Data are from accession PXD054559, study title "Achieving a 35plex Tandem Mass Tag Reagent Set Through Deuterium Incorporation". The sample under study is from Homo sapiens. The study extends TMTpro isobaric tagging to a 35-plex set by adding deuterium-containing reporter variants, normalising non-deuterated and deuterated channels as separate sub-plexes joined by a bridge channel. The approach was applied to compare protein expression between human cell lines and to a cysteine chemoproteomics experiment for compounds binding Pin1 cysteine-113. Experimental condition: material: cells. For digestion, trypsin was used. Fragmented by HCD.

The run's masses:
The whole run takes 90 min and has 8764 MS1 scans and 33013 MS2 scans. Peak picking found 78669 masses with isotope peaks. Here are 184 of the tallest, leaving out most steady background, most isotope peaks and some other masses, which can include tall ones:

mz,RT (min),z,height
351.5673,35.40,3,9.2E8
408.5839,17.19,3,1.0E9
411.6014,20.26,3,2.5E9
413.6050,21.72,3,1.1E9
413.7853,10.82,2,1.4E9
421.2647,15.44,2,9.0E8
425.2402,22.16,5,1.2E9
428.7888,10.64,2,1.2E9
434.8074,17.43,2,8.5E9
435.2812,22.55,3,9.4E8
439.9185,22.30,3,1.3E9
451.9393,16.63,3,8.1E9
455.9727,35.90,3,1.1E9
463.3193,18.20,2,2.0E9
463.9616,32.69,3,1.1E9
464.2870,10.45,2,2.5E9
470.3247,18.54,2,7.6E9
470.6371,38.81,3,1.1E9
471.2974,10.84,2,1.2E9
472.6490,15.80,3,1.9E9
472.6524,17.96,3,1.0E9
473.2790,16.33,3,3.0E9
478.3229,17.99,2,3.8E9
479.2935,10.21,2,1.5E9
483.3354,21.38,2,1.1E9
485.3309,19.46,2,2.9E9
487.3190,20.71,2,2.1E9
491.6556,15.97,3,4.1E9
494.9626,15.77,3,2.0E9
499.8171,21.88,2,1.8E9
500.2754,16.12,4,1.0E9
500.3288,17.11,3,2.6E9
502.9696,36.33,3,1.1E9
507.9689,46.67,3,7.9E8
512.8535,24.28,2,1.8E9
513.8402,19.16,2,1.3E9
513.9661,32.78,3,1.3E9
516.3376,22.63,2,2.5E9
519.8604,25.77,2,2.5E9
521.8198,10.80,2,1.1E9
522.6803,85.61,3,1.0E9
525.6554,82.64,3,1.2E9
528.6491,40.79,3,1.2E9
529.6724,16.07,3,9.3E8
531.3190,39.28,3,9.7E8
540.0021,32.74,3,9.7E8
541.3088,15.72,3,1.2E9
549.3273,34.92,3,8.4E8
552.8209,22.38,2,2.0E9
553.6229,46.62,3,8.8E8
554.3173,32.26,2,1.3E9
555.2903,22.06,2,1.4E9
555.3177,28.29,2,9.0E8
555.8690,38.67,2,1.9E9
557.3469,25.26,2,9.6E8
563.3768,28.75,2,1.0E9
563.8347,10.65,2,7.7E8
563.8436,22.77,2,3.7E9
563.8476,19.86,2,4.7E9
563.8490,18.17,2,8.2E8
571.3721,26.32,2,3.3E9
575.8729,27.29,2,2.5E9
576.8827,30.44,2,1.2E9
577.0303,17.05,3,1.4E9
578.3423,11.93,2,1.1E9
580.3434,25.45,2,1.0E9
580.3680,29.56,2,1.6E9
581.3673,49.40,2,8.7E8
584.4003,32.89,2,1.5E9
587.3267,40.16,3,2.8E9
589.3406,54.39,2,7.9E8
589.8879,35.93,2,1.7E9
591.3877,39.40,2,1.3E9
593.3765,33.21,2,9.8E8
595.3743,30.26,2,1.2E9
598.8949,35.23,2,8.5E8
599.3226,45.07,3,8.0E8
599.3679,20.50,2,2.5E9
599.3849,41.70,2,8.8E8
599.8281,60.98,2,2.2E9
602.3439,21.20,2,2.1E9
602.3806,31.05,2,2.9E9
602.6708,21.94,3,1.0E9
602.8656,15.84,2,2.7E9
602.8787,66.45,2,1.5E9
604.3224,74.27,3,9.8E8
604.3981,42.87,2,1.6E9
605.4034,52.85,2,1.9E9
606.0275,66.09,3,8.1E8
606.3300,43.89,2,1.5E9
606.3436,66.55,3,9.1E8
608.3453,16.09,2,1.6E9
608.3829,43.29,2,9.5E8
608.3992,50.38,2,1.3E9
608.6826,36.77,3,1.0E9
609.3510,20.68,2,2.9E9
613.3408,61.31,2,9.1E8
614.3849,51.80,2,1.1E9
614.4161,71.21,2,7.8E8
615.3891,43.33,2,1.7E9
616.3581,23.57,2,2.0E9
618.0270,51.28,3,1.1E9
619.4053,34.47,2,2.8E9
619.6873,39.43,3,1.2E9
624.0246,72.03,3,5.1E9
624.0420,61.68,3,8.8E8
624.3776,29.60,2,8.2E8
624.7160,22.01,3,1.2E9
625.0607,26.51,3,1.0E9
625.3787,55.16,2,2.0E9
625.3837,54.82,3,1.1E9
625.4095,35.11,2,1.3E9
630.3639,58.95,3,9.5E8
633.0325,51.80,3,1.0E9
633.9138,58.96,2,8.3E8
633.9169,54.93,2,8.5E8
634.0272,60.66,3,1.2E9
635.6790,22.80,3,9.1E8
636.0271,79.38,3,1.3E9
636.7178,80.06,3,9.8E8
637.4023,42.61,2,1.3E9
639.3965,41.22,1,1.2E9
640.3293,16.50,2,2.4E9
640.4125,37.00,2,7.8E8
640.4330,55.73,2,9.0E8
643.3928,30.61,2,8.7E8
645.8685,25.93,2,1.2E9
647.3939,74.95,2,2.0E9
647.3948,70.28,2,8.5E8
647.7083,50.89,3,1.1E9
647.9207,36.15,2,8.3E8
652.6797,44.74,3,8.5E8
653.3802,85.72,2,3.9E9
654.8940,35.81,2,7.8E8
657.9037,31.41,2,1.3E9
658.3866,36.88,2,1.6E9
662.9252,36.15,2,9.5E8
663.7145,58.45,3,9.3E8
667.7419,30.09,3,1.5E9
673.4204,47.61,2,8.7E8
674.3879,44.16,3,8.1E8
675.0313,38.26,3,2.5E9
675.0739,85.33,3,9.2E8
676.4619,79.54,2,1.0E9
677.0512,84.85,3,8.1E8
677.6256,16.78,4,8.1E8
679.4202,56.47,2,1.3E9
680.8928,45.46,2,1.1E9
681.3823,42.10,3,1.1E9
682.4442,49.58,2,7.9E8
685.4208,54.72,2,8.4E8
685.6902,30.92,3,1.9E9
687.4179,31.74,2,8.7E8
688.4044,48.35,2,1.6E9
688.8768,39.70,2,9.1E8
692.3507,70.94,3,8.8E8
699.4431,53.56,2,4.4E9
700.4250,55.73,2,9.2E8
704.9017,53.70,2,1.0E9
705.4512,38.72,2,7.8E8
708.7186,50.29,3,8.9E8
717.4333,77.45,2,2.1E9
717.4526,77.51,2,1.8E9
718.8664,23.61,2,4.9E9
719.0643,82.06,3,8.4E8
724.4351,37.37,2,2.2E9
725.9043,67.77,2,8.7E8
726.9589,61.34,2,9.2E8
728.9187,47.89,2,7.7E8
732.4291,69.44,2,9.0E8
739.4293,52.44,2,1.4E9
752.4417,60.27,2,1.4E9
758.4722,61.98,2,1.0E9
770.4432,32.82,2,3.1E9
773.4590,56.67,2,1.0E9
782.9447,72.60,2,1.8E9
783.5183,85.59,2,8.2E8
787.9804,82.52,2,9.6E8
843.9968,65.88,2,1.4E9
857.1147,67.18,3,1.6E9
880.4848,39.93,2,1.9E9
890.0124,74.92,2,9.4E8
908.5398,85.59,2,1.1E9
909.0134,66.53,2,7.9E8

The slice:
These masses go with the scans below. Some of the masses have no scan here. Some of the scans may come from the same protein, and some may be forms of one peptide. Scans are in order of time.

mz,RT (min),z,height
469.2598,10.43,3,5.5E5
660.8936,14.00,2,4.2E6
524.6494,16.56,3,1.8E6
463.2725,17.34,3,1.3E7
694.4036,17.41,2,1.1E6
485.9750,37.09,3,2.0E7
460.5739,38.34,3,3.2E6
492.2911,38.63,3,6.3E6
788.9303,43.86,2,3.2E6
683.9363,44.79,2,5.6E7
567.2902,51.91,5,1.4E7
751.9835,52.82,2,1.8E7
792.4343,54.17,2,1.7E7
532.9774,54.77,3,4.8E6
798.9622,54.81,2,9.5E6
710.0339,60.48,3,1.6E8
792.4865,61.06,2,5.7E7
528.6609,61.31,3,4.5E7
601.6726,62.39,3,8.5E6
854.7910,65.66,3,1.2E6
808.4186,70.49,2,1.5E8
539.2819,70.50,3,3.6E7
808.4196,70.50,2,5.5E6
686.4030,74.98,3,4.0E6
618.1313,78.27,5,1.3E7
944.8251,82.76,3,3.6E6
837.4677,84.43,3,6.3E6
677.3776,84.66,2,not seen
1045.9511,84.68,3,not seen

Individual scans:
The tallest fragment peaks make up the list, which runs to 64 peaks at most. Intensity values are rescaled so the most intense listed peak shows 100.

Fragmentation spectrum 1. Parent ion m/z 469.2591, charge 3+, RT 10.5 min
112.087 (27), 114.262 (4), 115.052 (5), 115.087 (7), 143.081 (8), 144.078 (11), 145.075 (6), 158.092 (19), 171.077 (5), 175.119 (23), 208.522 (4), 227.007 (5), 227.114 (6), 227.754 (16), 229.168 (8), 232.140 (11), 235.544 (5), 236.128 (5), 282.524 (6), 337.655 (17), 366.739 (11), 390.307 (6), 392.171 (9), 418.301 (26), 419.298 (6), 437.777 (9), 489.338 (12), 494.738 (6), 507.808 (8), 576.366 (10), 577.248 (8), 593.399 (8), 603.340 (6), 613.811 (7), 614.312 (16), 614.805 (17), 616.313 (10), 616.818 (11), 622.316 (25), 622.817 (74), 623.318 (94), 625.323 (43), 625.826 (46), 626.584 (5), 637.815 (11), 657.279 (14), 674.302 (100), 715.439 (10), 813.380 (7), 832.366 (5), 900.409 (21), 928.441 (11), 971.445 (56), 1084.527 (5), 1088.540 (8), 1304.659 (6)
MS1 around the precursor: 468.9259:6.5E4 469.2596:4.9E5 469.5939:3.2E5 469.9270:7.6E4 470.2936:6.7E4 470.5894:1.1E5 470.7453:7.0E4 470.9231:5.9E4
ID: (+304.21)-IASRPGQC(+57.02)GR
Chance of being right: 99%
Source protein: Small ribosomal subunit protein eS8 (RPS8, P62241)
Peak labels: 112.087 imm(R-NH3); 158.092 y1-NH3; 175.119 y1; 232.140 y2; 337.655 y6(2+); 366.739 b4(2+); 390.307 a1; 392.171 y3; 418.301 b1; 489.338 b2; 494.738 y9(2+); 507.808 b7(2+); 576.366 b3; 577.248 y5; 657.279 y6-NH3; 674.302 y6; 715.439 b4-NH3; 813.380 y7-NH3; 900.409 y8-NH3; 971.445 y9-NH3

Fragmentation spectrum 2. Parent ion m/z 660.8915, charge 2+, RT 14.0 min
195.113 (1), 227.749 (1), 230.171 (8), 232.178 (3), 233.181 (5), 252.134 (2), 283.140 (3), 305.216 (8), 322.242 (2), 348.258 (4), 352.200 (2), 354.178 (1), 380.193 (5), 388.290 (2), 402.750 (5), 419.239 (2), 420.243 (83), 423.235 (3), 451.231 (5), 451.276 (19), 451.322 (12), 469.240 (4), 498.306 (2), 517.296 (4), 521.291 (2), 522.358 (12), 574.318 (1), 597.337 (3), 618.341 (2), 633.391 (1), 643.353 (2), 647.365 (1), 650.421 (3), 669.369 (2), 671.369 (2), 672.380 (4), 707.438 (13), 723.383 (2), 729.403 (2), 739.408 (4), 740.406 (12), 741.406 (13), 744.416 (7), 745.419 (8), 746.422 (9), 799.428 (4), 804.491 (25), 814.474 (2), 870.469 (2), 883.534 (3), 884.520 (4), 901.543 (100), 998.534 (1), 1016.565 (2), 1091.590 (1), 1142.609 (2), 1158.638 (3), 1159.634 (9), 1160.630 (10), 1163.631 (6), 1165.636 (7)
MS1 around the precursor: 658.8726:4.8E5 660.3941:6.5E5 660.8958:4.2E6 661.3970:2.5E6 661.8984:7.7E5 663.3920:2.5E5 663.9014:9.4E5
ID: (+304.21)-DPPGQAK(+304.21)
Chance of being right: 99%
Source protein: Active regulator of SIRT1 (RPS19BP1, Q86WX3)
Peak labels: 195.113 internal PP; 252.134 internal PPG; 283.140 internal PGQ; 305.216 tag ion; 354.178 internal PGQA; 380.193 internal PPGQ; 402.750 y5(2+); 420.243 b1; 451.231 internal PPGQA; 451.276 y6(2+); 451.322 y1; 517.296 b2; 522.358 y2; 633.391 y3-NH3; 650.421 y3; 671.369 b4; 707.438 y4; 799.428 b5; 804.491 y5; 870.469 b6; 884.520 y6-NH3; 901.543 y6

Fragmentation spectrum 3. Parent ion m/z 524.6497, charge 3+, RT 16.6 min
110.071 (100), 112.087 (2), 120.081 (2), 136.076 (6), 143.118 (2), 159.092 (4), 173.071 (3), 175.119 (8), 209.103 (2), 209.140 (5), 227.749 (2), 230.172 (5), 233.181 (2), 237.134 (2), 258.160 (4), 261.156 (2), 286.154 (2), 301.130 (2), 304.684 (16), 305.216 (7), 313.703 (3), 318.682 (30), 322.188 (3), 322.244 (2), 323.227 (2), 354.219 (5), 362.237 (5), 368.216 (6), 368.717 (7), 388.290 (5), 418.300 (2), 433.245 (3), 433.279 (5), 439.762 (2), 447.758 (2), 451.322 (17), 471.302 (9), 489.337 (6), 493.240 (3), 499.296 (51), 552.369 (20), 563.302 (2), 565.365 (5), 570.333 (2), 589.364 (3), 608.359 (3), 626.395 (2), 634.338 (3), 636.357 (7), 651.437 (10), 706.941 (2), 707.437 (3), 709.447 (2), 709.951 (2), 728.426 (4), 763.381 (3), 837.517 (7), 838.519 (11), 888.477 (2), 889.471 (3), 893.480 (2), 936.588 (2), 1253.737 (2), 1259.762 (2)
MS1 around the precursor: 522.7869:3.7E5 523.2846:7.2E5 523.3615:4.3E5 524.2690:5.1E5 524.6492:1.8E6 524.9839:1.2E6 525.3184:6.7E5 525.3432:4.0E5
ID: (+304.21)-GHHVWVTK(+304.21)
Chance of being right: 99%
Source protein: Large ribosomal subunit protein mL46 (MRPL46, Q9H2W6)
Peak labels: 110.071 imm(H); 159.092 imm(W); 209.140 internal HV-CO; 237.134 internal HV; 258.160 internal VW-CO; 286.154 internal VW; 305.216 tag ion; 318.682 b3(2+); 362.237 b1; 368.216 b4(2+); 451.322 y1; 471.302 a2; 499.296 b2; 552.369 y2; 608.359 a3; 636.357 b3; 651.437 y3; 837.517 y4; 936.588 y5

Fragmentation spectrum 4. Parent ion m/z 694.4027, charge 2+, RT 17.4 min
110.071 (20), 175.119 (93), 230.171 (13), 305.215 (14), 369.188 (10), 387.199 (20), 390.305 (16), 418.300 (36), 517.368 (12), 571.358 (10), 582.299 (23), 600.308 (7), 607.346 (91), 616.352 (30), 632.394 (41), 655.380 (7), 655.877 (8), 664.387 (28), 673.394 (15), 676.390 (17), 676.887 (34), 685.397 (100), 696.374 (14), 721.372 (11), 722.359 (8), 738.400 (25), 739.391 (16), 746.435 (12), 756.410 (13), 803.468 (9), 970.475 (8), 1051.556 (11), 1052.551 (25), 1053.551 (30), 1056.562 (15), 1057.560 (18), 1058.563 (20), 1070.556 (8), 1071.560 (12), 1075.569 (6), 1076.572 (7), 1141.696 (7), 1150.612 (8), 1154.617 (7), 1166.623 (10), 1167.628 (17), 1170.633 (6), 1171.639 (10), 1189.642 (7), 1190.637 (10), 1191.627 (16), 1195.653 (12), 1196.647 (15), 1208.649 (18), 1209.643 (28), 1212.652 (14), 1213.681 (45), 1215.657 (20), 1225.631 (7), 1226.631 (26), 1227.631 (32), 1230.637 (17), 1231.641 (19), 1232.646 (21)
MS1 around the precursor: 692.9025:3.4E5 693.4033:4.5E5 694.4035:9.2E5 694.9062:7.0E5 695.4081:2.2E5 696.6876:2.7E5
ID: (+304.21)-IVDNVRPDR
Chance of being right: 95%
Source protein: Probable ATP-dependent RNA helicase DDX46 (DDX46, Q7L014)
Peak labels: 175.119 y1; 305.215 tag ion; 369.188 y3-H2O; 387.199 y3; 390.305 a1; 418.300 b1; 517.368 b2; 607.346 b8(2+); 632.394 b3; 685.397 parent-H2O(2+); 738.400 y6-H2O; 739.391 y6-NH3; 746.435 b4; 756.410 y6; 1213.681 b8

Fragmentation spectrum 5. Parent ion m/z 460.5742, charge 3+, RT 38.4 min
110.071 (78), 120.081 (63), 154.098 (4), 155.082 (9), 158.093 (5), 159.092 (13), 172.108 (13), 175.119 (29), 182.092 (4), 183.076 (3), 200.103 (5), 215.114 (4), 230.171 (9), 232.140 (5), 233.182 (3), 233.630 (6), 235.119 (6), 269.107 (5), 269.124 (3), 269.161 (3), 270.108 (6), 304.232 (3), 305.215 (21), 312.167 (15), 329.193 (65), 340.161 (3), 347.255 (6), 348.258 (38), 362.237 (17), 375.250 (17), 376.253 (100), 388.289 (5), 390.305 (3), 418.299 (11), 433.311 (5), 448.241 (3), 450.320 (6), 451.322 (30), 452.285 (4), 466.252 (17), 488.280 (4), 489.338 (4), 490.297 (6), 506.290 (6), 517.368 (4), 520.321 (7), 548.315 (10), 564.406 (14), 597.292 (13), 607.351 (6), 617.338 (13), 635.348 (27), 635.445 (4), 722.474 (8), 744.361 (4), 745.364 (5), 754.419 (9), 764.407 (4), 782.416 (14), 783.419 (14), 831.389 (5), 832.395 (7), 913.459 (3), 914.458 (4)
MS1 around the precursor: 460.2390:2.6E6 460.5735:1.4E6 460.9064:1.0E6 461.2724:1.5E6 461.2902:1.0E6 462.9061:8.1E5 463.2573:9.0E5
ID: (+304.21)-GWSFMHPGR as its M+1 isotope
Chance of being right: 99%
Source protein: Procollagen-lysine,2-oxoglutarate 5-dioxygenase 2 (PLOD2, O00469)
Peak labels: 110.071 imm(H); 120.081 imm(F); 155.082 internal PG; 158.093 y1-NH3; 159.092 imm(W); 175.119 y1; 215.114 y2-NH3; 232.140 y2; 233.630 y4(2+); 235.119 internal HP; 269.107 internal MH; 305.215 tag ion; 312.167 y3-NH3; 329.193 y3; 362.237 b1; 448.241 y4-H2O; 466.252 y4; 520.321 a2; 548.315 b2; 597.292 y5; 607.351 a3; 617.338 b3-H2O; 635.348 b3; 744.361 y6; 745.364 y6 iso1; 754.419 a4; 764.407 b4-H2O; 782.416 b4; 783.419 b4 iso1; 831.389 y7; 832.395 y7 iso1; 913.459 b5; 914.458 b5 iso1

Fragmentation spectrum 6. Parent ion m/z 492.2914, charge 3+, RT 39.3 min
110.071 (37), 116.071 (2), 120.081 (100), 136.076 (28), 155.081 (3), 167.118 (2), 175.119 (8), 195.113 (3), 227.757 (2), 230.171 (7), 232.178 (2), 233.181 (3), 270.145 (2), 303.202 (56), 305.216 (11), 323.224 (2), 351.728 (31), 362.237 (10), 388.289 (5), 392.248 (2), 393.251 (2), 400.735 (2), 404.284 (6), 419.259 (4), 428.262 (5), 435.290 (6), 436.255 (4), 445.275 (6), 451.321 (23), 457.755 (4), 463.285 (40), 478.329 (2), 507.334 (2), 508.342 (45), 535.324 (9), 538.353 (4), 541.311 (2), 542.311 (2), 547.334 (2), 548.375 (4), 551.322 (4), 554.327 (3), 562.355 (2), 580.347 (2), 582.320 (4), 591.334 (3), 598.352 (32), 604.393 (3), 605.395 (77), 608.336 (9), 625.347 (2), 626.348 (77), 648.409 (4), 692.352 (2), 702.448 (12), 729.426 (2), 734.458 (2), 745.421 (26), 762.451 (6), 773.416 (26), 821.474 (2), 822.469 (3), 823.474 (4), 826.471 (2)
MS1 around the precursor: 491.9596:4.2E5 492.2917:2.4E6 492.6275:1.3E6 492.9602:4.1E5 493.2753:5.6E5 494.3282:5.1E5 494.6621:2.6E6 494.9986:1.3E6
ID: (+304.21)-GTYFPPGK(+304.21)
Chance of being right: 99%
Source protein: Probable ATP-dependent RNA helicase DDX46 (DDX46, Q7L014)
Peak labels: 120.081 imm(F); 136.076 imm(Y); 155.081 internal PG; 167.118 internal PP-CO; 195.113 internal PP; 303.202 y3(2+); 305.216 tag ion; 351.728 y4(2+); 362.237 b1; 435.290 a2; 445.275 b2-H2O; 451.321 y1; 463.285 b2; 508.342 y2; 598.352 a3; 605.395 y3; 608.336 b3-H2O; 626.348 b3; 702.448 y4; 745.421 a4; 773.416 b4

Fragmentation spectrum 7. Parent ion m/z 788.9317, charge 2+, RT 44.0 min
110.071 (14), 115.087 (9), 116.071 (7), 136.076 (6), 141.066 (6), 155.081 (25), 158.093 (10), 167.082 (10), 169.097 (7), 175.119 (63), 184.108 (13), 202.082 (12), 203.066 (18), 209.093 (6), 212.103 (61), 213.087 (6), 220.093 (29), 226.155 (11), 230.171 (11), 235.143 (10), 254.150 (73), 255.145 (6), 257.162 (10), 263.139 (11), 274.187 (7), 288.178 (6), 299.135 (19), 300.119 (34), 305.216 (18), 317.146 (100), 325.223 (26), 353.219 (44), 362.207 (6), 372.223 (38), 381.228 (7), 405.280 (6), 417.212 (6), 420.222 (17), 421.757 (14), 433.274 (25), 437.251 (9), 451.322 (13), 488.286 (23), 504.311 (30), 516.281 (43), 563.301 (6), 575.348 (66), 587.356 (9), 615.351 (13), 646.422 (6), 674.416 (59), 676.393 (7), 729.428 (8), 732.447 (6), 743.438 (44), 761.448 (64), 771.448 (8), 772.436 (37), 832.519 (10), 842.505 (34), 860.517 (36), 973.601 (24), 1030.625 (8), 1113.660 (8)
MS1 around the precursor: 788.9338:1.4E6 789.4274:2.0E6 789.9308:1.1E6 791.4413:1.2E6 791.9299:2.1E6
ID: (+304.21)-QAAVSVLGTEPNS
Chance of being right: 99%
Source protein: Protoporphyrinogen oxidase (PPOX, P50336)
Peak labels: 184.108 internal PN-CO; 202.082 y2-H2O; 203.066 y2-NH3; 212.103 internal PN; 220.093 y2; 299.135 y3-H2O; 300.119 y3-NH3; 305.216 tag ion; 317.146 y3; 405.280 a1; 433.274 b1; 504.311 b2; 575.348 b3; 646.422 a4; 674.416 b4; 743.438 b5-H2O; 761.448 b5; 832.519 a6; 842.505 b6-H2O; 860.517 b6; 973.601 b7; 1030.625 b8; 1113.660 b9-H2O

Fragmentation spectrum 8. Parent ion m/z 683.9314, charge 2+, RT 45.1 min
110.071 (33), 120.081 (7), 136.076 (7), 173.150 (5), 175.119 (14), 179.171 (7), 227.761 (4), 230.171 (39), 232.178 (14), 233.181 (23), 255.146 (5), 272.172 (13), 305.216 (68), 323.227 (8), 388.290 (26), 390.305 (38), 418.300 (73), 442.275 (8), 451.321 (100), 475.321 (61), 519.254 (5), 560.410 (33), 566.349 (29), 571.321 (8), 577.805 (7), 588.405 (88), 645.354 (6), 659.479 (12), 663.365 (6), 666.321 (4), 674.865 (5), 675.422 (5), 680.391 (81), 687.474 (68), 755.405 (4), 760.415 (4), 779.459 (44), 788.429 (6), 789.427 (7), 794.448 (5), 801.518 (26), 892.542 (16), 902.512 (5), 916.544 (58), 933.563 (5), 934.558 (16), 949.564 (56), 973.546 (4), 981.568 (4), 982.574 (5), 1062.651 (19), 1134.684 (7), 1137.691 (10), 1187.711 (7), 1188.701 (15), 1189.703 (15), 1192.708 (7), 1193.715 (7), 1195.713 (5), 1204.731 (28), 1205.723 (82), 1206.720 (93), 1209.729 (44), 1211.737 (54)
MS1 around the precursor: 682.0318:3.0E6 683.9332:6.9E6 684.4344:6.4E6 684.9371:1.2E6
ID: (+304.21)-LGLVNDK(+304.21)
Chance of being right: 99%
Source protein: Regulator of nonsense transcripts 2 (UPF2, Q9HAU5)
Peak labels: 305.216 tag ion; 390.305 a1; 418.300 b1; 451.321 y1; 475.321 b2; 560.410 a3; 566.349 y2; 588.405 b3; 659.479 a4; 663.365 y3-NH3; 675.422 parent-NH3(2+); 680.391 y3; 687.474 b4; 779.459 y4; 801.518 b5; 892.542 y5; 916.544 b6; 949.564 y6

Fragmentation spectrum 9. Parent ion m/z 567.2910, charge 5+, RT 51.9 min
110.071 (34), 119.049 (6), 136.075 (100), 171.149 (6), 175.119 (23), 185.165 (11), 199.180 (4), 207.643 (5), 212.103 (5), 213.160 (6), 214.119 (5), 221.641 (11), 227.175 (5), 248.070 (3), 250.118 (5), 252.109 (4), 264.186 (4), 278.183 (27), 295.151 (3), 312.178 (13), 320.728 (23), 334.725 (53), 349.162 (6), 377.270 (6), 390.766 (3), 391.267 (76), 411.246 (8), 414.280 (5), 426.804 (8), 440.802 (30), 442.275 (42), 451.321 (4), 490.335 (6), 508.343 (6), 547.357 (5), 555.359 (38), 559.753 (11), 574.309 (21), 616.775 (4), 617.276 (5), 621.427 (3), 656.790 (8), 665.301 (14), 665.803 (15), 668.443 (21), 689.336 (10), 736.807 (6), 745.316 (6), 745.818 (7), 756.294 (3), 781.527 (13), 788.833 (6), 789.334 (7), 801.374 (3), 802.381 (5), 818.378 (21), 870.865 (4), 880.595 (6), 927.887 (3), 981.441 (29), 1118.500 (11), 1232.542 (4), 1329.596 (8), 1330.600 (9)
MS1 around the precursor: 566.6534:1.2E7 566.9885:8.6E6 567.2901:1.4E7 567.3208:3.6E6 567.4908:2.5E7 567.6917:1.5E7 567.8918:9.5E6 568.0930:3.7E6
ID: (+304.21)-HLILVVNYSC(+57.02)PNHYEDYVHR
Chance of being right: 99%
Source protein: Probable ATP-dependent RNA helicase DDX46 (DDX46, Q7L014)
Peak labels: 110.071 imm(H); 136.075 imm(Y); 175.119 y1; 185.165 internal LV-CO; 199.180 internal LI-CO; 212.103 internal PN; 213.160 internal LV; 214.119 internal VN; 221.641 b1(2+); 227.175 internal LI; 248.070 internal SC(+57.02); 252.109 internal NH; 278.183 b2(2+); 295.151 y2-NH3; 312.178 y2; 334.725 b3(2+); 349.162 internal PNH; 391.267 b4(2+); 411.246 y3; 414.280 a1; 440.802 b5(2+); 442.275 b1; 490.335 b6(2+); 547.357 b7(2+); 555.359 b2; 559.753 y8(2+); 574.309 y4; 616.775 y9(2+); 617.276 y9(2+) iso1; 656.790 y10-NH3(2+); 665.301 y10(2+); 665.803 y10(2+) iso1; 668.443 b3; 689.336 y5; 736.807 y11-NH3(2+); 745.316 y11(2+); 745.818 y11(2+) iso1; 756.294 internal PNHYED; 781.527 b4; 788.833 y12(2+); 789.334 y12(2+) iso1; 818.378 y6; 880.595 b5; 981.441 y7; 1118.500 y8; 1232.542 y9; 1329.596 y10; 1330.600 y10 iso1

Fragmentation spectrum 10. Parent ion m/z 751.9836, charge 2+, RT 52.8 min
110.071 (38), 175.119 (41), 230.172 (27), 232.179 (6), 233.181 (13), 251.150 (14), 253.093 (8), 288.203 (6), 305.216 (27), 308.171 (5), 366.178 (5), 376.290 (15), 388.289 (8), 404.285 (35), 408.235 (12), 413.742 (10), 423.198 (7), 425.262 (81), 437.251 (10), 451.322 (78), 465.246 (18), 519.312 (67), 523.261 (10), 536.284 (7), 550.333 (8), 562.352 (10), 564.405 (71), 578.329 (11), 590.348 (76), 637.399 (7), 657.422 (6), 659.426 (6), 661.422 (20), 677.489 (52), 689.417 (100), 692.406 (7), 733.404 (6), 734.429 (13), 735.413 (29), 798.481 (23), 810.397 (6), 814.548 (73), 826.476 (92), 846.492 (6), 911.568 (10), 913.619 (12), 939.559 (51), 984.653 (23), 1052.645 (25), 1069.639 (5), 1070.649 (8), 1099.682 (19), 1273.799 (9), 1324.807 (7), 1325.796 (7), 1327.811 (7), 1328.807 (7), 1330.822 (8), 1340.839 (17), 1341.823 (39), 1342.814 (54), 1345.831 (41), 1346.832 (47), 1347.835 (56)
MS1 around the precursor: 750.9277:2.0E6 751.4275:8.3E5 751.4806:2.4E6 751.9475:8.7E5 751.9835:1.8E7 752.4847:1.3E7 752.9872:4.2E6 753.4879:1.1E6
ID: (+304.21)-VDAVHLLK(+304.21)
Chance of being right: 99%
Source protein: RNA-binding protein 12 (RBM12, Q9NTZ6)
Peak labels: 110.071 imm(H); 251.150 internal HL; 305.216 tag ion; 308.171 internal AVH; 376.290 a1; 404.285 b1; 413.742 b5(2+); 423.198 internal DAVH; 451.322 y1; 519.312 b2; 562.352 a3; 564.405 y2; 590.348 b3; 661.422 a4; 677.489 y3; 689.417 b4; 798.481 a5; 814.548 y4; 826.476 b5; 911.568 a6; 913.619 y5; 939.559 b6; 984.653 y6; 1052.645 b7; 1099.682 y7

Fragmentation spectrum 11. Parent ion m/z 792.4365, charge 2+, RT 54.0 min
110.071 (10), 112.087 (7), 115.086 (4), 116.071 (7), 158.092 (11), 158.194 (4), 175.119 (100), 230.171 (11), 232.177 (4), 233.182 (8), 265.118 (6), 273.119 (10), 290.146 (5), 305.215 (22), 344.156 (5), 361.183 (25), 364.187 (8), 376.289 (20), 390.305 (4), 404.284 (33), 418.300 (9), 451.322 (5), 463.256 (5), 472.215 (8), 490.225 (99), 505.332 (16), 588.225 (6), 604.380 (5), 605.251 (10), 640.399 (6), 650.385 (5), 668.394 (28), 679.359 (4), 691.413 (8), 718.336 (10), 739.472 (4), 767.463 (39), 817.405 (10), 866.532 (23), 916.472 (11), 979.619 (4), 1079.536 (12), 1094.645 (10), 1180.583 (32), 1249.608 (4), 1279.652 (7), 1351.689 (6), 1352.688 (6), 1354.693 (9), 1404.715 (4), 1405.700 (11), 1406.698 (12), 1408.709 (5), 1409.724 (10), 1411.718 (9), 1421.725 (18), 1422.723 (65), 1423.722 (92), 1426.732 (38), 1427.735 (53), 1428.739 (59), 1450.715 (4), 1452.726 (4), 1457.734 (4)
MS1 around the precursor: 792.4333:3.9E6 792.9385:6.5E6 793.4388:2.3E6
ID: (+304.21)-VTYVVLDEADR
Chance of being right: 99%
Source protein: Probable ATP-dependent RNA helicase DDX46 (DDX46, Q7L014)
Peak labels: 112.087 imm(R-NH3); 158.092 y1-NH3; 175.119 y1; 265.118 internal TY; 273.119 y2-NH3; 290.146 y2; 305.215 tag ion; 344.156 y3-NH3; 361.183 y3; 364.187 internal TYV; 376.289 a1; 404.284 b1; 463.256 internal TYVV; 472.215 y4-H2O; 490.225 y4; 505.332 b2; 588.225 y5-NH3; 605.251 y5; 640.399 a3; 650.385 b3-H2O; 668.394 b3; 718.336 y6; 739.472 a4; 767.463 b4; 817.405 y7; 866.532 b5; 916.472 y8; 979.619 b6; 1079.536 y9; 1094.645 b7; 1180.583 y10

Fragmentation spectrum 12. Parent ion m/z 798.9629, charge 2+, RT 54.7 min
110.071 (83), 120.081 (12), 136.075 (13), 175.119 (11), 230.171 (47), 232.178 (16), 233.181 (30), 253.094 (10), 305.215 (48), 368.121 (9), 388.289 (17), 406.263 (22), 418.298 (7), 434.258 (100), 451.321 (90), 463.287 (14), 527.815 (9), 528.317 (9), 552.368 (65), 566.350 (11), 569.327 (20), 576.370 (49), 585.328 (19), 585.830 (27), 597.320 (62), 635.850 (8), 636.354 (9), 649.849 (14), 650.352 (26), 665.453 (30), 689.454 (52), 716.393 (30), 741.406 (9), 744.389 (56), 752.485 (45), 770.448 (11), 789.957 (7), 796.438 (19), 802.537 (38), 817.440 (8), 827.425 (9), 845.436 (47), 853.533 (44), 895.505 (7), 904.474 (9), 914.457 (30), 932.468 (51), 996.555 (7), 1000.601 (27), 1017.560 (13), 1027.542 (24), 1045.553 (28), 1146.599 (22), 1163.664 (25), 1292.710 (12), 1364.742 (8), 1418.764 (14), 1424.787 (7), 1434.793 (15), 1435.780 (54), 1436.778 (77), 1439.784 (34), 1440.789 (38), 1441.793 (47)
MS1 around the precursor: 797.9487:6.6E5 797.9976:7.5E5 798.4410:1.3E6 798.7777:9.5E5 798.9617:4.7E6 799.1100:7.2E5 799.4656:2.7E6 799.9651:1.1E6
ID: (+304.21)-EYFTSLTK(+304.21)
Chance of being right: 99%
Source protein: Regulator of nonsense transcripts 2 (UPF2, Q9HAU5)
Peak labels: 120.081 imm(F); 136.075 imm(Y); 305.215 tag ion; 406.263 a1; 434.258 b1; 451.321 y1; 552.368 y2; 569.327 a2; 597.320 b2; 665.453 y3; 716.393 a3; 744.389 b3; 752.485 y4; 789.957 parent-H2O(2+); 817.440 a4; 827.425 b4-H2O; 845.436 b4; 853.533 y5; 904.474 a5; 914.457 b5-H2O; 932.468 b5; 1000.601 y6; 1017.560 a6; 1027.542 b6-H2O; 1045.553 b6; 1146.599 b7; 1163.664 y7

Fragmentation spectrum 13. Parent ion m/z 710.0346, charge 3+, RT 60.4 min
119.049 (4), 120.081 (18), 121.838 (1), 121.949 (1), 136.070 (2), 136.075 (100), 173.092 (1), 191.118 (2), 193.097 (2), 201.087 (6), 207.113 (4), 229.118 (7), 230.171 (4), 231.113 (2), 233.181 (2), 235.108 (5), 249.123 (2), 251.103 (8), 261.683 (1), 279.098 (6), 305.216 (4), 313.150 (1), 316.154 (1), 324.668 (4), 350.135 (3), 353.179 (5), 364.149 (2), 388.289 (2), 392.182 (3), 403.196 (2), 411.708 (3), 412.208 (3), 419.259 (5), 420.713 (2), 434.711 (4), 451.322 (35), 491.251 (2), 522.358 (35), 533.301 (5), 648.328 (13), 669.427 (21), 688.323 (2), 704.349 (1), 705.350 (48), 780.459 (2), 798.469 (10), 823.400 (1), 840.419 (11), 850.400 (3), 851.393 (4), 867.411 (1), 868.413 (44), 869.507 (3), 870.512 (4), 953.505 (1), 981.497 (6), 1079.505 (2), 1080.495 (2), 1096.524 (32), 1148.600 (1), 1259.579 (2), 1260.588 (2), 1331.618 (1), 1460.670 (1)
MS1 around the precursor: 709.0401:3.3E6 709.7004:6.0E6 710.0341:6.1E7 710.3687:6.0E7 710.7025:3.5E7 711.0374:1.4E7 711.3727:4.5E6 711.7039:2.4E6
ID: (+304.21)-NNDGYIDYAEFAK(+304.21)
Chance of being right: 99%
Source protein: Multiple coagulation factor deficiency protein 2 (MCFD2, Q8NI22)
Peak labels: 120.081 imm(F); 136.075 imm(Y); 173.092 internal AE-CO; 201.087 internal AE; 207.113 internal YA-CO; 229.118 internal ID; 235.108 internal YA; 251.103 internal DY-CO; 261.683 y2(2+); 279.098 internal DY; 305.216 tag ion; 350.135 internal DYA; 364.149 internal YAE; 392.182 internal YID; 419.259 b1; 451.322 y1; 522.358 y2; 533.301 b2; 648.328 b3; 669.427 y3; 688.323 b4-NH3; 705.350 b4; 780.459 y4-H2O; 798.469 y4; 840.419 a5; 850.400 b5-H2O; 851.393 b5-NH3; 868.413 b5; 869.507 y5; 870.512 y5 iso1; 953.505 a6; 981.497 b6; 1079.505 b7-NH3; 1096.524 b7; 1259.579 b8; 1260.588 b8 iso1

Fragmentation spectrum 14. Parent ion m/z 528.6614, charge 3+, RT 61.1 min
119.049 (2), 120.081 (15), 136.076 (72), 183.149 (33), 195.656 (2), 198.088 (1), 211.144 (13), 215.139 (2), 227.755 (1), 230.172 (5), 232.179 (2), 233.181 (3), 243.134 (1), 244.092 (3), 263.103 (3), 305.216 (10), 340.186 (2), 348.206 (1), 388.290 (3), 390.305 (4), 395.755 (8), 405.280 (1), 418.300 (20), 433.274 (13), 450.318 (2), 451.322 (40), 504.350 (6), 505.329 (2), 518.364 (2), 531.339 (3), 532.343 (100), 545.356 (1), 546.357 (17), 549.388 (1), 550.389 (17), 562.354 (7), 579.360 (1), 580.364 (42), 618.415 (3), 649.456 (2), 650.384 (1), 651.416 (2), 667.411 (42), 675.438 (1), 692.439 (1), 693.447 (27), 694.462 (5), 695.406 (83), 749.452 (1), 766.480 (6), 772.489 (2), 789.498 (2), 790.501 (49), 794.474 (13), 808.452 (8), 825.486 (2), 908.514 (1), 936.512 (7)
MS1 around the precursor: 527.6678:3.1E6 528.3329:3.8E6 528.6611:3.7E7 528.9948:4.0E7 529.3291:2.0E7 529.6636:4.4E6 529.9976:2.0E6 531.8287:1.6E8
ID: (+304.21)-LNYVPLEK(+304.21)
Chance of being right: 99%
Source protein: Probable ATP-dependent RNA helicase DDX46 (DDX46, Q7L014)
Peak labels: 136.076 imm(Y); 183.149 internal PL-CO; 211.144 internal PL; 215.139 internal LE-CO; 243.134 internal LE; 305.216 tag ion; 340.186 internal PLE; 390.305 a1; 395.755 y4(2+); 418.300 b1; 451.322 y1; 504.350 a2; 532.343 b2; 562.354 y2-H2O; 580.364 y2; 667.411 a3; 675.438 y3-H2O; 693.447 y3; 695.406 b3; 766.480 a4; 772.489 y4-H2O; 790.501 y4; 794.474 b4

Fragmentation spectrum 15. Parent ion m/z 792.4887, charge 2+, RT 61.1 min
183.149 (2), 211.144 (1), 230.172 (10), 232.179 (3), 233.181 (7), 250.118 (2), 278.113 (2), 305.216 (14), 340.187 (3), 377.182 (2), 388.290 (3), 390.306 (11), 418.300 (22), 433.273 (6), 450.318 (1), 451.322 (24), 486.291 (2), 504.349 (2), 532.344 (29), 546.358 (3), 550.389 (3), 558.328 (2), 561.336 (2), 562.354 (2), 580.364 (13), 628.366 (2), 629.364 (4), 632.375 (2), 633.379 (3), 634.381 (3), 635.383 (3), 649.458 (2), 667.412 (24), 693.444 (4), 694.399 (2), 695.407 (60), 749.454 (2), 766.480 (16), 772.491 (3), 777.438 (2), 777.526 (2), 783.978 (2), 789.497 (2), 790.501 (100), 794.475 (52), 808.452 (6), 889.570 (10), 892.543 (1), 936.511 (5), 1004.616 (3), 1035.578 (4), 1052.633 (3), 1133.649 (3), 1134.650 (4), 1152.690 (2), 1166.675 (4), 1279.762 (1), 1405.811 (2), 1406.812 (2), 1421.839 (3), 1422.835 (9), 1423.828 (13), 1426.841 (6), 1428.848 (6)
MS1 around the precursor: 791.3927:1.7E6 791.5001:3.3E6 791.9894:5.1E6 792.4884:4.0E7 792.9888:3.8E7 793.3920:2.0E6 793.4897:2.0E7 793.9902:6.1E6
Same neutral mass as scan 14, in a different charge state and at about the same time. Recurring here: that scan's b1, b2, b3, b4, y1, y2, y3 and y4.
ID: (+304.21)-LNYVPLEK(+304.21)
Chance of being right: 99%
Source protein: Probable ATP-dependent RNA helicase DDX46 (DDX46, Q7L014)
Peak labels: 183.149 internal PL-CO; 211.144 internal PL; 250.118 internal NY-CO; 278.113 internal NY; 305.216 tag ion; 340.187 internal PLE; 377.182 internal NYV; 390.306 a1; 418.300 b1; 451.322 y1; 504.349 a2; 532.344 b2; 562.354 y2-H2O; 580.364 y2; 667.412 a3; 693.444 y3; 695.407 b3; 766.480 a4; 772.491 y4-H2O; 783.978 parent-NH3(2+); 790.501 y4; 794.475 b4; 889.570 y5; 1004.616 b6; 1052.633 y6; 1133.649 b7; 1134.650 b7 iso1; 1166.675 y7

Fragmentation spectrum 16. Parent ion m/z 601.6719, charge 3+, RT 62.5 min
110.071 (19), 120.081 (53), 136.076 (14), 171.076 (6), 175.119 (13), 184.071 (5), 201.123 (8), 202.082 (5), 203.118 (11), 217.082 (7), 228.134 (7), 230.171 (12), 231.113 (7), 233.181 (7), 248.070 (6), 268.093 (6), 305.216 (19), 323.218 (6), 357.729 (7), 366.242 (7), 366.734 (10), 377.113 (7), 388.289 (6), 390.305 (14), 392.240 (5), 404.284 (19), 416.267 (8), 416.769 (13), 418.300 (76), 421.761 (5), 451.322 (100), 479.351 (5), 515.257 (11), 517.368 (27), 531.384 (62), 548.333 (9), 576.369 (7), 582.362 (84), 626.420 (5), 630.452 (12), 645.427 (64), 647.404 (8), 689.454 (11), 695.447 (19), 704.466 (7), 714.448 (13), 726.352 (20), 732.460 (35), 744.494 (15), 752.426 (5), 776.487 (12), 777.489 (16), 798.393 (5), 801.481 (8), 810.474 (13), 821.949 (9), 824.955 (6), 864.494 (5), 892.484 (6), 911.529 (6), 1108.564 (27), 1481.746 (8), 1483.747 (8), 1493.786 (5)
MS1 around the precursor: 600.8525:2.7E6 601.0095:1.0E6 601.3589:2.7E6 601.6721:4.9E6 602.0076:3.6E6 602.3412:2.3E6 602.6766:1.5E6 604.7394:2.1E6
ID: (+304.21)-ILNSC(+57.02)TDLMK(+304.21)
Chance of being right: 99%
Source protein: Huntingtin-interacting protein 1-related protein (HIP1R, O75146)
Peak labels: 184.071 internal NS-H2O; 202.082 internal NS; 217.082 internal TD; 228.134 internal LN; 248.070 internal SC(+57.02); 305.216 tag ion; 377.113 internal C(+57.02)TD; 390.305 a1; 418.300 b1; 451.322 y1; 531.384 b2; 582.362 y2; 645.427 b3; 695.447 y3; 704.466 a4; 714.448 b4-H2O; 732.460 b4; 810.474 y4; 864.494 a5; 892.484 b5; 911.529 y5; 1108.564 b7

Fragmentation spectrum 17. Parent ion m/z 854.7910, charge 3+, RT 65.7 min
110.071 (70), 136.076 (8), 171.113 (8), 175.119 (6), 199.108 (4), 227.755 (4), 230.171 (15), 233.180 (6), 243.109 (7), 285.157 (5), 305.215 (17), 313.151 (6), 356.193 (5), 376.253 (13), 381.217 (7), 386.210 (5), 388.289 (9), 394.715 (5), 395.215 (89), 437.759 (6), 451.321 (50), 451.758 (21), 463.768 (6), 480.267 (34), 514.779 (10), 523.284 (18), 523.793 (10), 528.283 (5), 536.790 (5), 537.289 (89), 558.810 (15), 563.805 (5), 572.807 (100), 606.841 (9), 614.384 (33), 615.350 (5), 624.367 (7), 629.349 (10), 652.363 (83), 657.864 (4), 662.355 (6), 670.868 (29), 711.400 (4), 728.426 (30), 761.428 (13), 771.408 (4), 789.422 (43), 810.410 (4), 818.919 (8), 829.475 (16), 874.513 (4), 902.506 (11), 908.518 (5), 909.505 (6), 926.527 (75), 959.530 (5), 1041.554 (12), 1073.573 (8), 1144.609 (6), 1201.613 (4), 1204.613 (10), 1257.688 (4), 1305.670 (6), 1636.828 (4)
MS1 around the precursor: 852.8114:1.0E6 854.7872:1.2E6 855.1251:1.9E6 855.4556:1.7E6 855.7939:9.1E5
ID: (+304.21)-AFEHLGNALTYDPTNYK(+304.21)
Chance of being right: 99%
Source protein: BBSome complex member BBS4 (BBS4, Q96RK4)
Peak labels: 110.071 imm(H); 136.076 imm(Y); 171.113 internal LG; 199.108 internal PT; 243.109 internal GNA; 285.157 internal LGN; 305.215 tag ion; 313.151 internal PTN; 356.193 internal LGNA; 376.253 b1; 386.210 b4-H2O(2+); 395.215 b4(2+); 451.321 y1; 451.758 b5(2+); 463.768 y5(2+); 480.267 b6(2+); 528.283 b7-H2O(2+); 537.289 b7(2+); 563.805 b8-H2O(2+); 572.807 b8(2+); 614.384 y2; 624.367 a3; 629.349 b9(2+); 652.363 b3; 670.868 b10-H2O(2+); 711.400 y3-NH3; 728.426 y3; 761.428 a4; 771.408 b4-H2O; 789.422 b4; 810.410 b12-NH3(2+); 818.919 b12(2+); 829.475 y4; 874.513 a5; 902.506 b5; 908.518 y5-H2O; 909.505 y5-NH3; 926.527 y5; 959.530 b6; 1041.554 y6; 1073.573 b7; 1144.609 b8; 1204.613 y7; 1257.688 b9; 1305.670 y8; 1636.828 b12

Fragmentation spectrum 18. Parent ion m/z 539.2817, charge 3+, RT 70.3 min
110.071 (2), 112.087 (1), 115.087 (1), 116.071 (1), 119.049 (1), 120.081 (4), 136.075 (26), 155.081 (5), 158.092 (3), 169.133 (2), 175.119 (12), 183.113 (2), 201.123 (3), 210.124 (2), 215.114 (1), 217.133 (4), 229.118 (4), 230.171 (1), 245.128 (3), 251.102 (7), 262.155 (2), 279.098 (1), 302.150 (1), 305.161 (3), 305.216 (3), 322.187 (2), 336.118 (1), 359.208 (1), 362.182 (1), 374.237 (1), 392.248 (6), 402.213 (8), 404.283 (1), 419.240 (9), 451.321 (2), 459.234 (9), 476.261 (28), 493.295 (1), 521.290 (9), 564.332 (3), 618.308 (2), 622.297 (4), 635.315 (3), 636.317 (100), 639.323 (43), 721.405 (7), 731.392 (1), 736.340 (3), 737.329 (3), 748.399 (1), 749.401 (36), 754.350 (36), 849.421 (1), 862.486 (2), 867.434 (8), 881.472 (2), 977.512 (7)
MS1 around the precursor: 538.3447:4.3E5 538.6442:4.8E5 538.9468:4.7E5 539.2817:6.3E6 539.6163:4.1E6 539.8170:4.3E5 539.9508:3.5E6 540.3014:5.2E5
ID: (+304.21)-SEDLLDYGPFR
Chance of being right: 99%
Source protein: Dolichyl-diphosphooligosaccharide--protein glycosyltransferase subunit 1 (RPN1, P04843)
Peak labels: 112.087 imm(R-NH3); 120.081 imm(F); 136.075 imm(Y); 155.081 internal GP; 158.092 y1-NH3; 175.119 y1; 201.123 internal DL-CO; 210.124 y3(2+); 217.133 internal PF-CO; 229.118 internal DL; 245.128 internal PF; 251.102 internal DY-CO; 279.098 internal DY; 302.150 internal GPF; 305.161 y2-NH3; 305.216 tag ion; 322.187 y2; 336.118 internal DYG; 392.248 b1; 402.213 y3-NH3; 419.240 y3; 459.234 y4-NH3; 476.261 y4; 493.295 a2; 521.290 b2; 618.308 b3-H2O; 622.297 y5-NH3; 636.317 b3; 639.323 y5; 721.405 a4; 731.392 b4-H2O; 736.340 y6-H2O; 737.329 y6-NH3; 749.401 b4; 754.350 y6; 849.421 y7-H2O; 862.486 b5; 867.434 y7; 977.512 b6

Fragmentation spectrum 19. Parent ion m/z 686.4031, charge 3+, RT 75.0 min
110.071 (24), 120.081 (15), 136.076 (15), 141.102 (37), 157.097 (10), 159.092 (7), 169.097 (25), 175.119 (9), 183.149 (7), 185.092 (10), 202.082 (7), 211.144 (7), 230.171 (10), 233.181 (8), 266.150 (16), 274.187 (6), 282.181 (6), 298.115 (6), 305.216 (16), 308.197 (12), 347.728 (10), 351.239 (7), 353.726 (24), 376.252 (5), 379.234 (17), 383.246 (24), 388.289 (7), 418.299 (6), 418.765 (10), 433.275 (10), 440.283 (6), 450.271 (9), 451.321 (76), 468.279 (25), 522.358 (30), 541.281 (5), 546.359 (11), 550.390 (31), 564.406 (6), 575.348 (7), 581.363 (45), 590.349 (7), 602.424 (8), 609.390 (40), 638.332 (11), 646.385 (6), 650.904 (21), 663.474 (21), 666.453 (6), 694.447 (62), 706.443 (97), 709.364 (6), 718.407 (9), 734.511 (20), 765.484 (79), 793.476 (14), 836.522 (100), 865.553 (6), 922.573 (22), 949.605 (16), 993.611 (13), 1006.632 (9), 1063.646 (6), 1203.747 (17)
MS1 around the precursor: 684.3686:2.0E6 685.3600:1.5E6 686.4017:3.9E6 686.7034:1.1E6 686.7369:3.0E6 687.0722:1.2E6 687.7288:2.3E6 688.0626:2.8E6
ID: (+304.21)-YLLAALGGNSSPSAK(+304.21)
Chance of being right: 99%
Source protein: Large ribosomal subunit protein P2 (RPLP2, P05387)
Peak labels: 136.076 imm(Y); 157.097 internal SP-CO; 185.092 internal SP; 202.082 internal NS; 305.216 tag ion; 353.726 y4(2+); 440.283 a1; 451.321 y1; 468.279 b1; 522.358 y2; 581.363 b2; 609.390 y3; 666.453 a3; 694.447 b3; 706.443 y4; 765.484 b4; 793.476 y5; 836.522 b5; 949.605 b6; 1006.632 b7; 1063.646 b8

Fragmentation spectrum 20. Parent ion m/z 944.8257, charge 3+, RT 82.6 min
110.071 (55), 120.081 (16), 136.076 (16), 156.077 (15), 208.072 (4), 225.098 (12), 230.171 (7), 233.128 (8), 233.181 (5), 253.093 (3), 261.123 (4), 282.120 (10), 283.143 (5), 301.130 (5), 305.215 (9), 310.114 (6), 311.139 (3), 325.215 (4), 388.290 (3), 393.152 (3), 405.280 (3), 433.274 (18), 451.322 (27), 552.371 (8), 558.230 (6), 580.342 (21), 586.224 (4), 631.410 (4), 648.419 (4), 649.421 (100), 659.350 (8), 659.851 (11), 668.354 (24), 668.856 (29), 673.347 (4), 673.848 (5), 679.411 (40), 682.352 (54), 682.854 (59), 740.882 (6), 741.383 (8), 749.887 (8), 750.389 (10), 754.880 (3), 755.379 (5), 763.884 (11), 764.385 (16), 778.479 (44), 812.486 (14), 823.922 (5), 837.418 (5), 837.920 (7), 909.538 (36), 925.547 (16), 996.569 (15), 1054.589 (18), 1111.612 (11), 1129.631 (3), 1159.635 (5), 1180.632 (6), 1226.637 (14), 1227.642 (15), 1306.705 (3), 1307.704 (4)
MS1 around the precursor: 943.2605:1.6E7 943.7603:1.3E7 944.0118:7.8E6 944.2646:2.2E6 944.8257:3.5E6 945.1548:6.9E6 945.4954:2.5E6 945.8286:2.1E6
ID: (+304.21)-QFVVFEGN(+0.98)HYFYSPYPTK(+304.21)
Chance of being right: 99%
Source protein: Dolichyl-diphosphooligosaccharide--protein glycosyltransferase subunit 1 (RPN1, P04843)
Peak labels: 110.071 imm(H); 120.081 imm(F); 136.076 imm(Y); 225.098 internal N(+0.98)H-CO; 233.128 internal PY-CO; 253.093 internal N(+0.98)H; 261.123 internal PY; 283.143 internal YF-CO; 301.130 internal HY; 305.215 tag ion; 310.114 internal GN(+0.98)H; 311.139 internal YF; 325.215 y3(2+); 405.280 a1; 433.274 b1; 451.322 y1; 552.371 y2; 580.342 b2; 631.410 y3-H2O; 649.421 y3; 673.347 b9-H2O(2+); 673.848 b9-H2O(2+) iso1; 679.411 b3; 682.352 b9(2+); 682.854 b9(2+) iso1; 754.880 b10-H2O(2+); 755.379 b10-H2O(2+) iso1; 763.884 b10(2+); 764.385 b10(2+) iso1; 778.479 b4; 812.486 y4; 837.418 b11(2+); 837.920 b11(2+) iso1; 909.538 y5; 925.547 b5; 996.569 y6; 1054.589 b6; 1111.612 b7; 1159.635 y7; 1226.637 b8; 1227.642 b8 iso1; 1306.705 y8; 1307.704 y8 iso1

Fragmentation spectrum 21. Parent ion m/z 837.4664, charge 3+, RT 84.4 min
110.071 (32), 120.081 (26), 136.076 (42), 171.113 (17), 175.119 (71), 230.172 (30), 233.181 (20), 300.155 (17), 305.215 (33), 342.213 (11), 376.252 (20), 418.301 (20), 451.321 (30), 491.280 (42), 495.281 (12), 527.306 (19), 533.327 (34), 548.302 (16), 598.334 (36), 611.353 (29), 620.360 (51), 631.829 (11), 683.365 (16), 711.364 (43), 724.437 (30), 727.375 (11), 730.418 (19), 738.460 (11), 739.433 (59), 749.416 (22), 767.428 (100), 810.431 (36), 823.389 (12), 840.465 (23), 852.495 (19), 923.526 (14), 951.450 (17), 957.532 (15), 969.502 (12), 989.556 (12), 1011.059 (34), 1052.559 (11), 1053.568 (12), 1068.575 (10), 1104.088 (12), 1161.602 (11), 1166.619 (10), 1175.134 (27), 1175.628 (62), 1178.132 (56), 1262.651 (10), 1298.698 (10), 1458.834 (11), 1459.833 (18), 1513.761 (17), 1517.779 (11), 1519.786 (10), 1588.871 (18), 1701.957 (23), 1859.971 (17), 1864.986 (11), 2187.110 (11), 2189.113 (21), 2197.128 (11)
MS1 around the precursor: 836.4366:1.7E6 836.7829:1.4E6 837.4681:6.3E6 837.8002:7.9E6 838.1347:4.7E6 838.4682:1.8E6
ID: (+304.21)-ADGYVLEGK(+304.21)ELEFYLR
Chance of being right: 99%
Source protein: Small ribosomal subunit protein eS8 (RPS8, P62241)
Peak labels: 120.081 imm(F); 136.076 imm(Y); 175.119 y1; 300.155 internal LEG; 305.215 tag ion; 376.252 b1; 491.280 b2; 548.302 b3; 598.334 y4; 683.365 a4; 711.364 b4; 727.375 y5; 810.431 b5; 840.465 y6; 923.526 b6; 969.502 y7; 1052.559 b7; 1053.568 b7 iso1; 1458.834 y9; 1459.833 y9 iso1

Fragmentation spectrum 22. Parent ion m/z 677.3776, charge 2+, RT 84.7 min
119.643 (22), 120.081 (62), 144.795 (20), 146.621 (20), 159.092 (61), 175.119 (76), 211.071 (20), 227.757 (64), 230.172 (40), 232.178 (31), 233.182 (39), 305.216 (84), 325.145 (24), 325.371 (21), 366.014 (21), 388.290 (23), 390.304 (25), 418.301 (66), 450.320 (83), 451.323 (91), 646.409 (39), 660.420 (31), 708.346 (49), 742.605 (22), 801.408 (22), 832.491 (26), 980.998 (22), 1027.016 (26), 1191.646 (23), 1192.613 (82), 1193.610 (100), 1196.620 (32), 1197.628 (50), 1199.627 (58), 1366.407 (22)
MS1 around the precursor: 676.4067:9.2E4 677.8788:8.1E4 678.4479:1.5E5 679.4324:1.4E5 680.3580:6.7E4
ID: not identified

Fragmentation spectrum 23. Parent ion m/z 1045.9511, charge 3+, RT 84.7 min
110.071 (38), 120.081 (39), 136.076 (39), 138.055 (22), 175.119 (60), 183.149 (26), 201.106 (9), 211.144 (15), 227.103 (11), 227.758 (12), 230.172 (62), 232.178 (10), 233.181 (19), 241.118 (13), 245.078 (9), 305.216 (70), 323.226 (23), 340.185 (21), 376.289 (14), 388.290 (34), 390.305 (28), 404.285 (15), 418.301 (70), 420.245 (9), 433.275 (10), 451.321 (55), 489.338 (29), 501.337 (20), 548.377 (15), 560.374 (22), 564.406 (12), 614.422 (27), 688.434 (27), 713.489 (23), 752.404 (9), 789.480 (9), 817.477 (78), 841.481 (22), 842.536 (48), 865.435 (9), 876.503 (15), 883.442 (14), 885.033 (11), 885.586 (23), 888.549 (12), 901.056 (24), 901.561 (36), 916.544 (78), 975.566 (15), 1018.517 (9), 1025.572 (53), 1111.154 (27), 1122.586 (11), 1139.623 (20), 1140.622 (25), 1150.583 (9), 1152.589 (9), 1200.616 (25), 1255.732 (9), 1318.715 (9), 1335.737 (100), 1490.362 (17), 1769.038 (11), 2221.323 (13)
ID: (+304.21)-IAAQEVPIEIK(+304.21)PVNPSPLSQLQR
Chance of being right: 99%
Source protein: Acyl-coenzyme A thioesterase 8 (ACOT8, O14734)
Peak labels: 175.119 y1; 305.216 tag ion; 340.185 internal PIE; 390.305 a1; 418.301 b1; 489.338 b2; 560.374 b3; 688.434 b4; 789.480 a5; 817.477 b5; 841.481 y7; 888.549 a6; 901.056 b11(2+); 901.561 b11(2+) iso1; 916.544 b6; 1025.572 y9; 1122.586 y10-NH3; 1139.623 y10; 1140.622 y10 iso1; 1255.732 b9; 1318.715 y12-NH3; 1335.737 y12

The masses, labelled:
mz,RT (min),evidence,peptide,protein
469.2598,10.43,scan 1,(+304.21)-IASRPGQC(+57.02)GR,RPS8
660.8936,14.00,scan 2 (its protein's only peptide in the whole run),(+304.21)-DPPGQAK(+304.21),RPS19BP1 (rests on one peptide)
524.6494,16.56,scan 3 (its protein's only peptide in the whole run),(+304.21)-GHHVWVTK(+304.21),MRPL46 (rests on one peptide)
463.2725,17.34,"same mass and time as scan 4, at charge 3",(+304.21)-IVDNVRPDR,DDX46
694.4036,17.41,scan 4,(+304.21)-IVDNVRPDR,DDX46
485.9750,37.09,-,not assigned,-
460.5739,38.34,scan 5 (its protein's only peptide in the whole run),(+304.21)-GWSFMHPGR as its M+1 isotope,PLOD2 (rests on one peptide)
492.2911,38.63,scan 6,(+304.21)-GTYFPPGK(+304.21),DDX46
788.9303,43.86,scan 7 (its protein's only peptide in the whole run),(+304.21)-QAAVSVLGTEPNS,PPOX (rests on one peptide)
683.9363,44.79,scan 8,(+304.21)-LGLVNDK(+304.21),UPF2
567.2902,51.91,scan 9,(+304.21)-HLILVVNYSC(+57.02)PNHYEDYVHR,DDX46
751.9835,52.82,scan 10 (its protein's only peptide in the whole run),(+304.21)-VDAVHLLK(+304.21),RBM12 (rests on one peptide)
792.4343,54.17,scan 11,(+304.21)-VTYVVLDEADR,DDX46
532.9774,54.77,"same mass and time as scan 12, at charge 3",(+304.21)-EYFTSLTK(+304.21),UPF2
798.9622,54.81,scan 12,(+304.21)-EYFTSLTK(+304.21),UPF2
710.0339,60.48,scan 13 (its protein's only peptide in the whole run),(+304.21)-NNDGYIDYAEFAK(+304.21),MCFD2 (rests on one peptide)
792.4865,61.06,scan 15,(+304.21)-LNYVPLEK(+304.21),DDX46
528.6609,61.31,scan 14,(+304.21)-LNYVPLEK(+304.21),DDX46
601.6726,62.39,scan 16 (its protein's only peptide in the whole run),(+304.21)-ILNSC(+57.02)TDLMK(+304.21),HIP1R (rests on one peptide)
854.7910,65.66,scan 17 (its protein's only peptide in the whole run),(+304.21)-AFEHLGNALTYDPTNYK(+304.21),BBS4 (rests on one peptide)
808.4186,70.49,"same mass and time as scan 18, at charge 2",(+304.21)-SEDLLDYGPFR,RPN1
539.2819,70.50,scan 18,(+304.21)-SEDLLDYGPFR,RPN1
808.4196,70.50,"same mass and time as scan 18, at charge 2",(+304.21)-SEDLLDYGPFR,RPN1
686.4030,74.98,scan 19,(+304.21)-YLLAALGGNSSPSAK(+304.21),RPLP2
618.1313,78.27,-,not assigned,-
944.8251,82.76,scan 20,(+304.21)-QFVVFEGN(+0.98)HYFYSPYPTK(+304.21),RPN1
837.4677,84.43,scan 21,(+304.21)-ADGYVLEGK(+304.21)ELEFYLR,RPS8
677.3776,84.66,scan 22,not assigned,-
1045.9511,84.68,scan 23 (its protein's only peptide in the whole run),(+304.21)-IAAQEVPIEIK(+304.21)PVNPSPLSQLQR,ACOT8 (rests on one peptide)

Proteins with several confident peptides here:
- Scans 1 and 21: 2 peptides of Small ribosomal subunit protein eS8 (RPS8, P62241). These scans cover residues 175-200 of its 208 residues.
- Scans 4, 6, 9, 11, 14 and 15: 5 peptides of Probable ATP-dependent RNA helicase DDX46 (DDX46, Q7L014). These scans cover residues 523-533, 546-554, 687-706, 908-915 and 970-977 of its 1031 residues.
- Scans 8 and 12: 2 peptides of Regulator of nonsense transcripts 2 (UPF2, Q9HAU5). These scans cover residues 358-365 and 1011-1017 of its 1272 residues.
- Scans 18 and 20: 2 peptides of Dolichyl-diphosphooligosaccharide--protein glycosyltransferase subunit 1 (RPN1, P04843). These scans cover residues 152-169 and 194-204 of its 607 residues.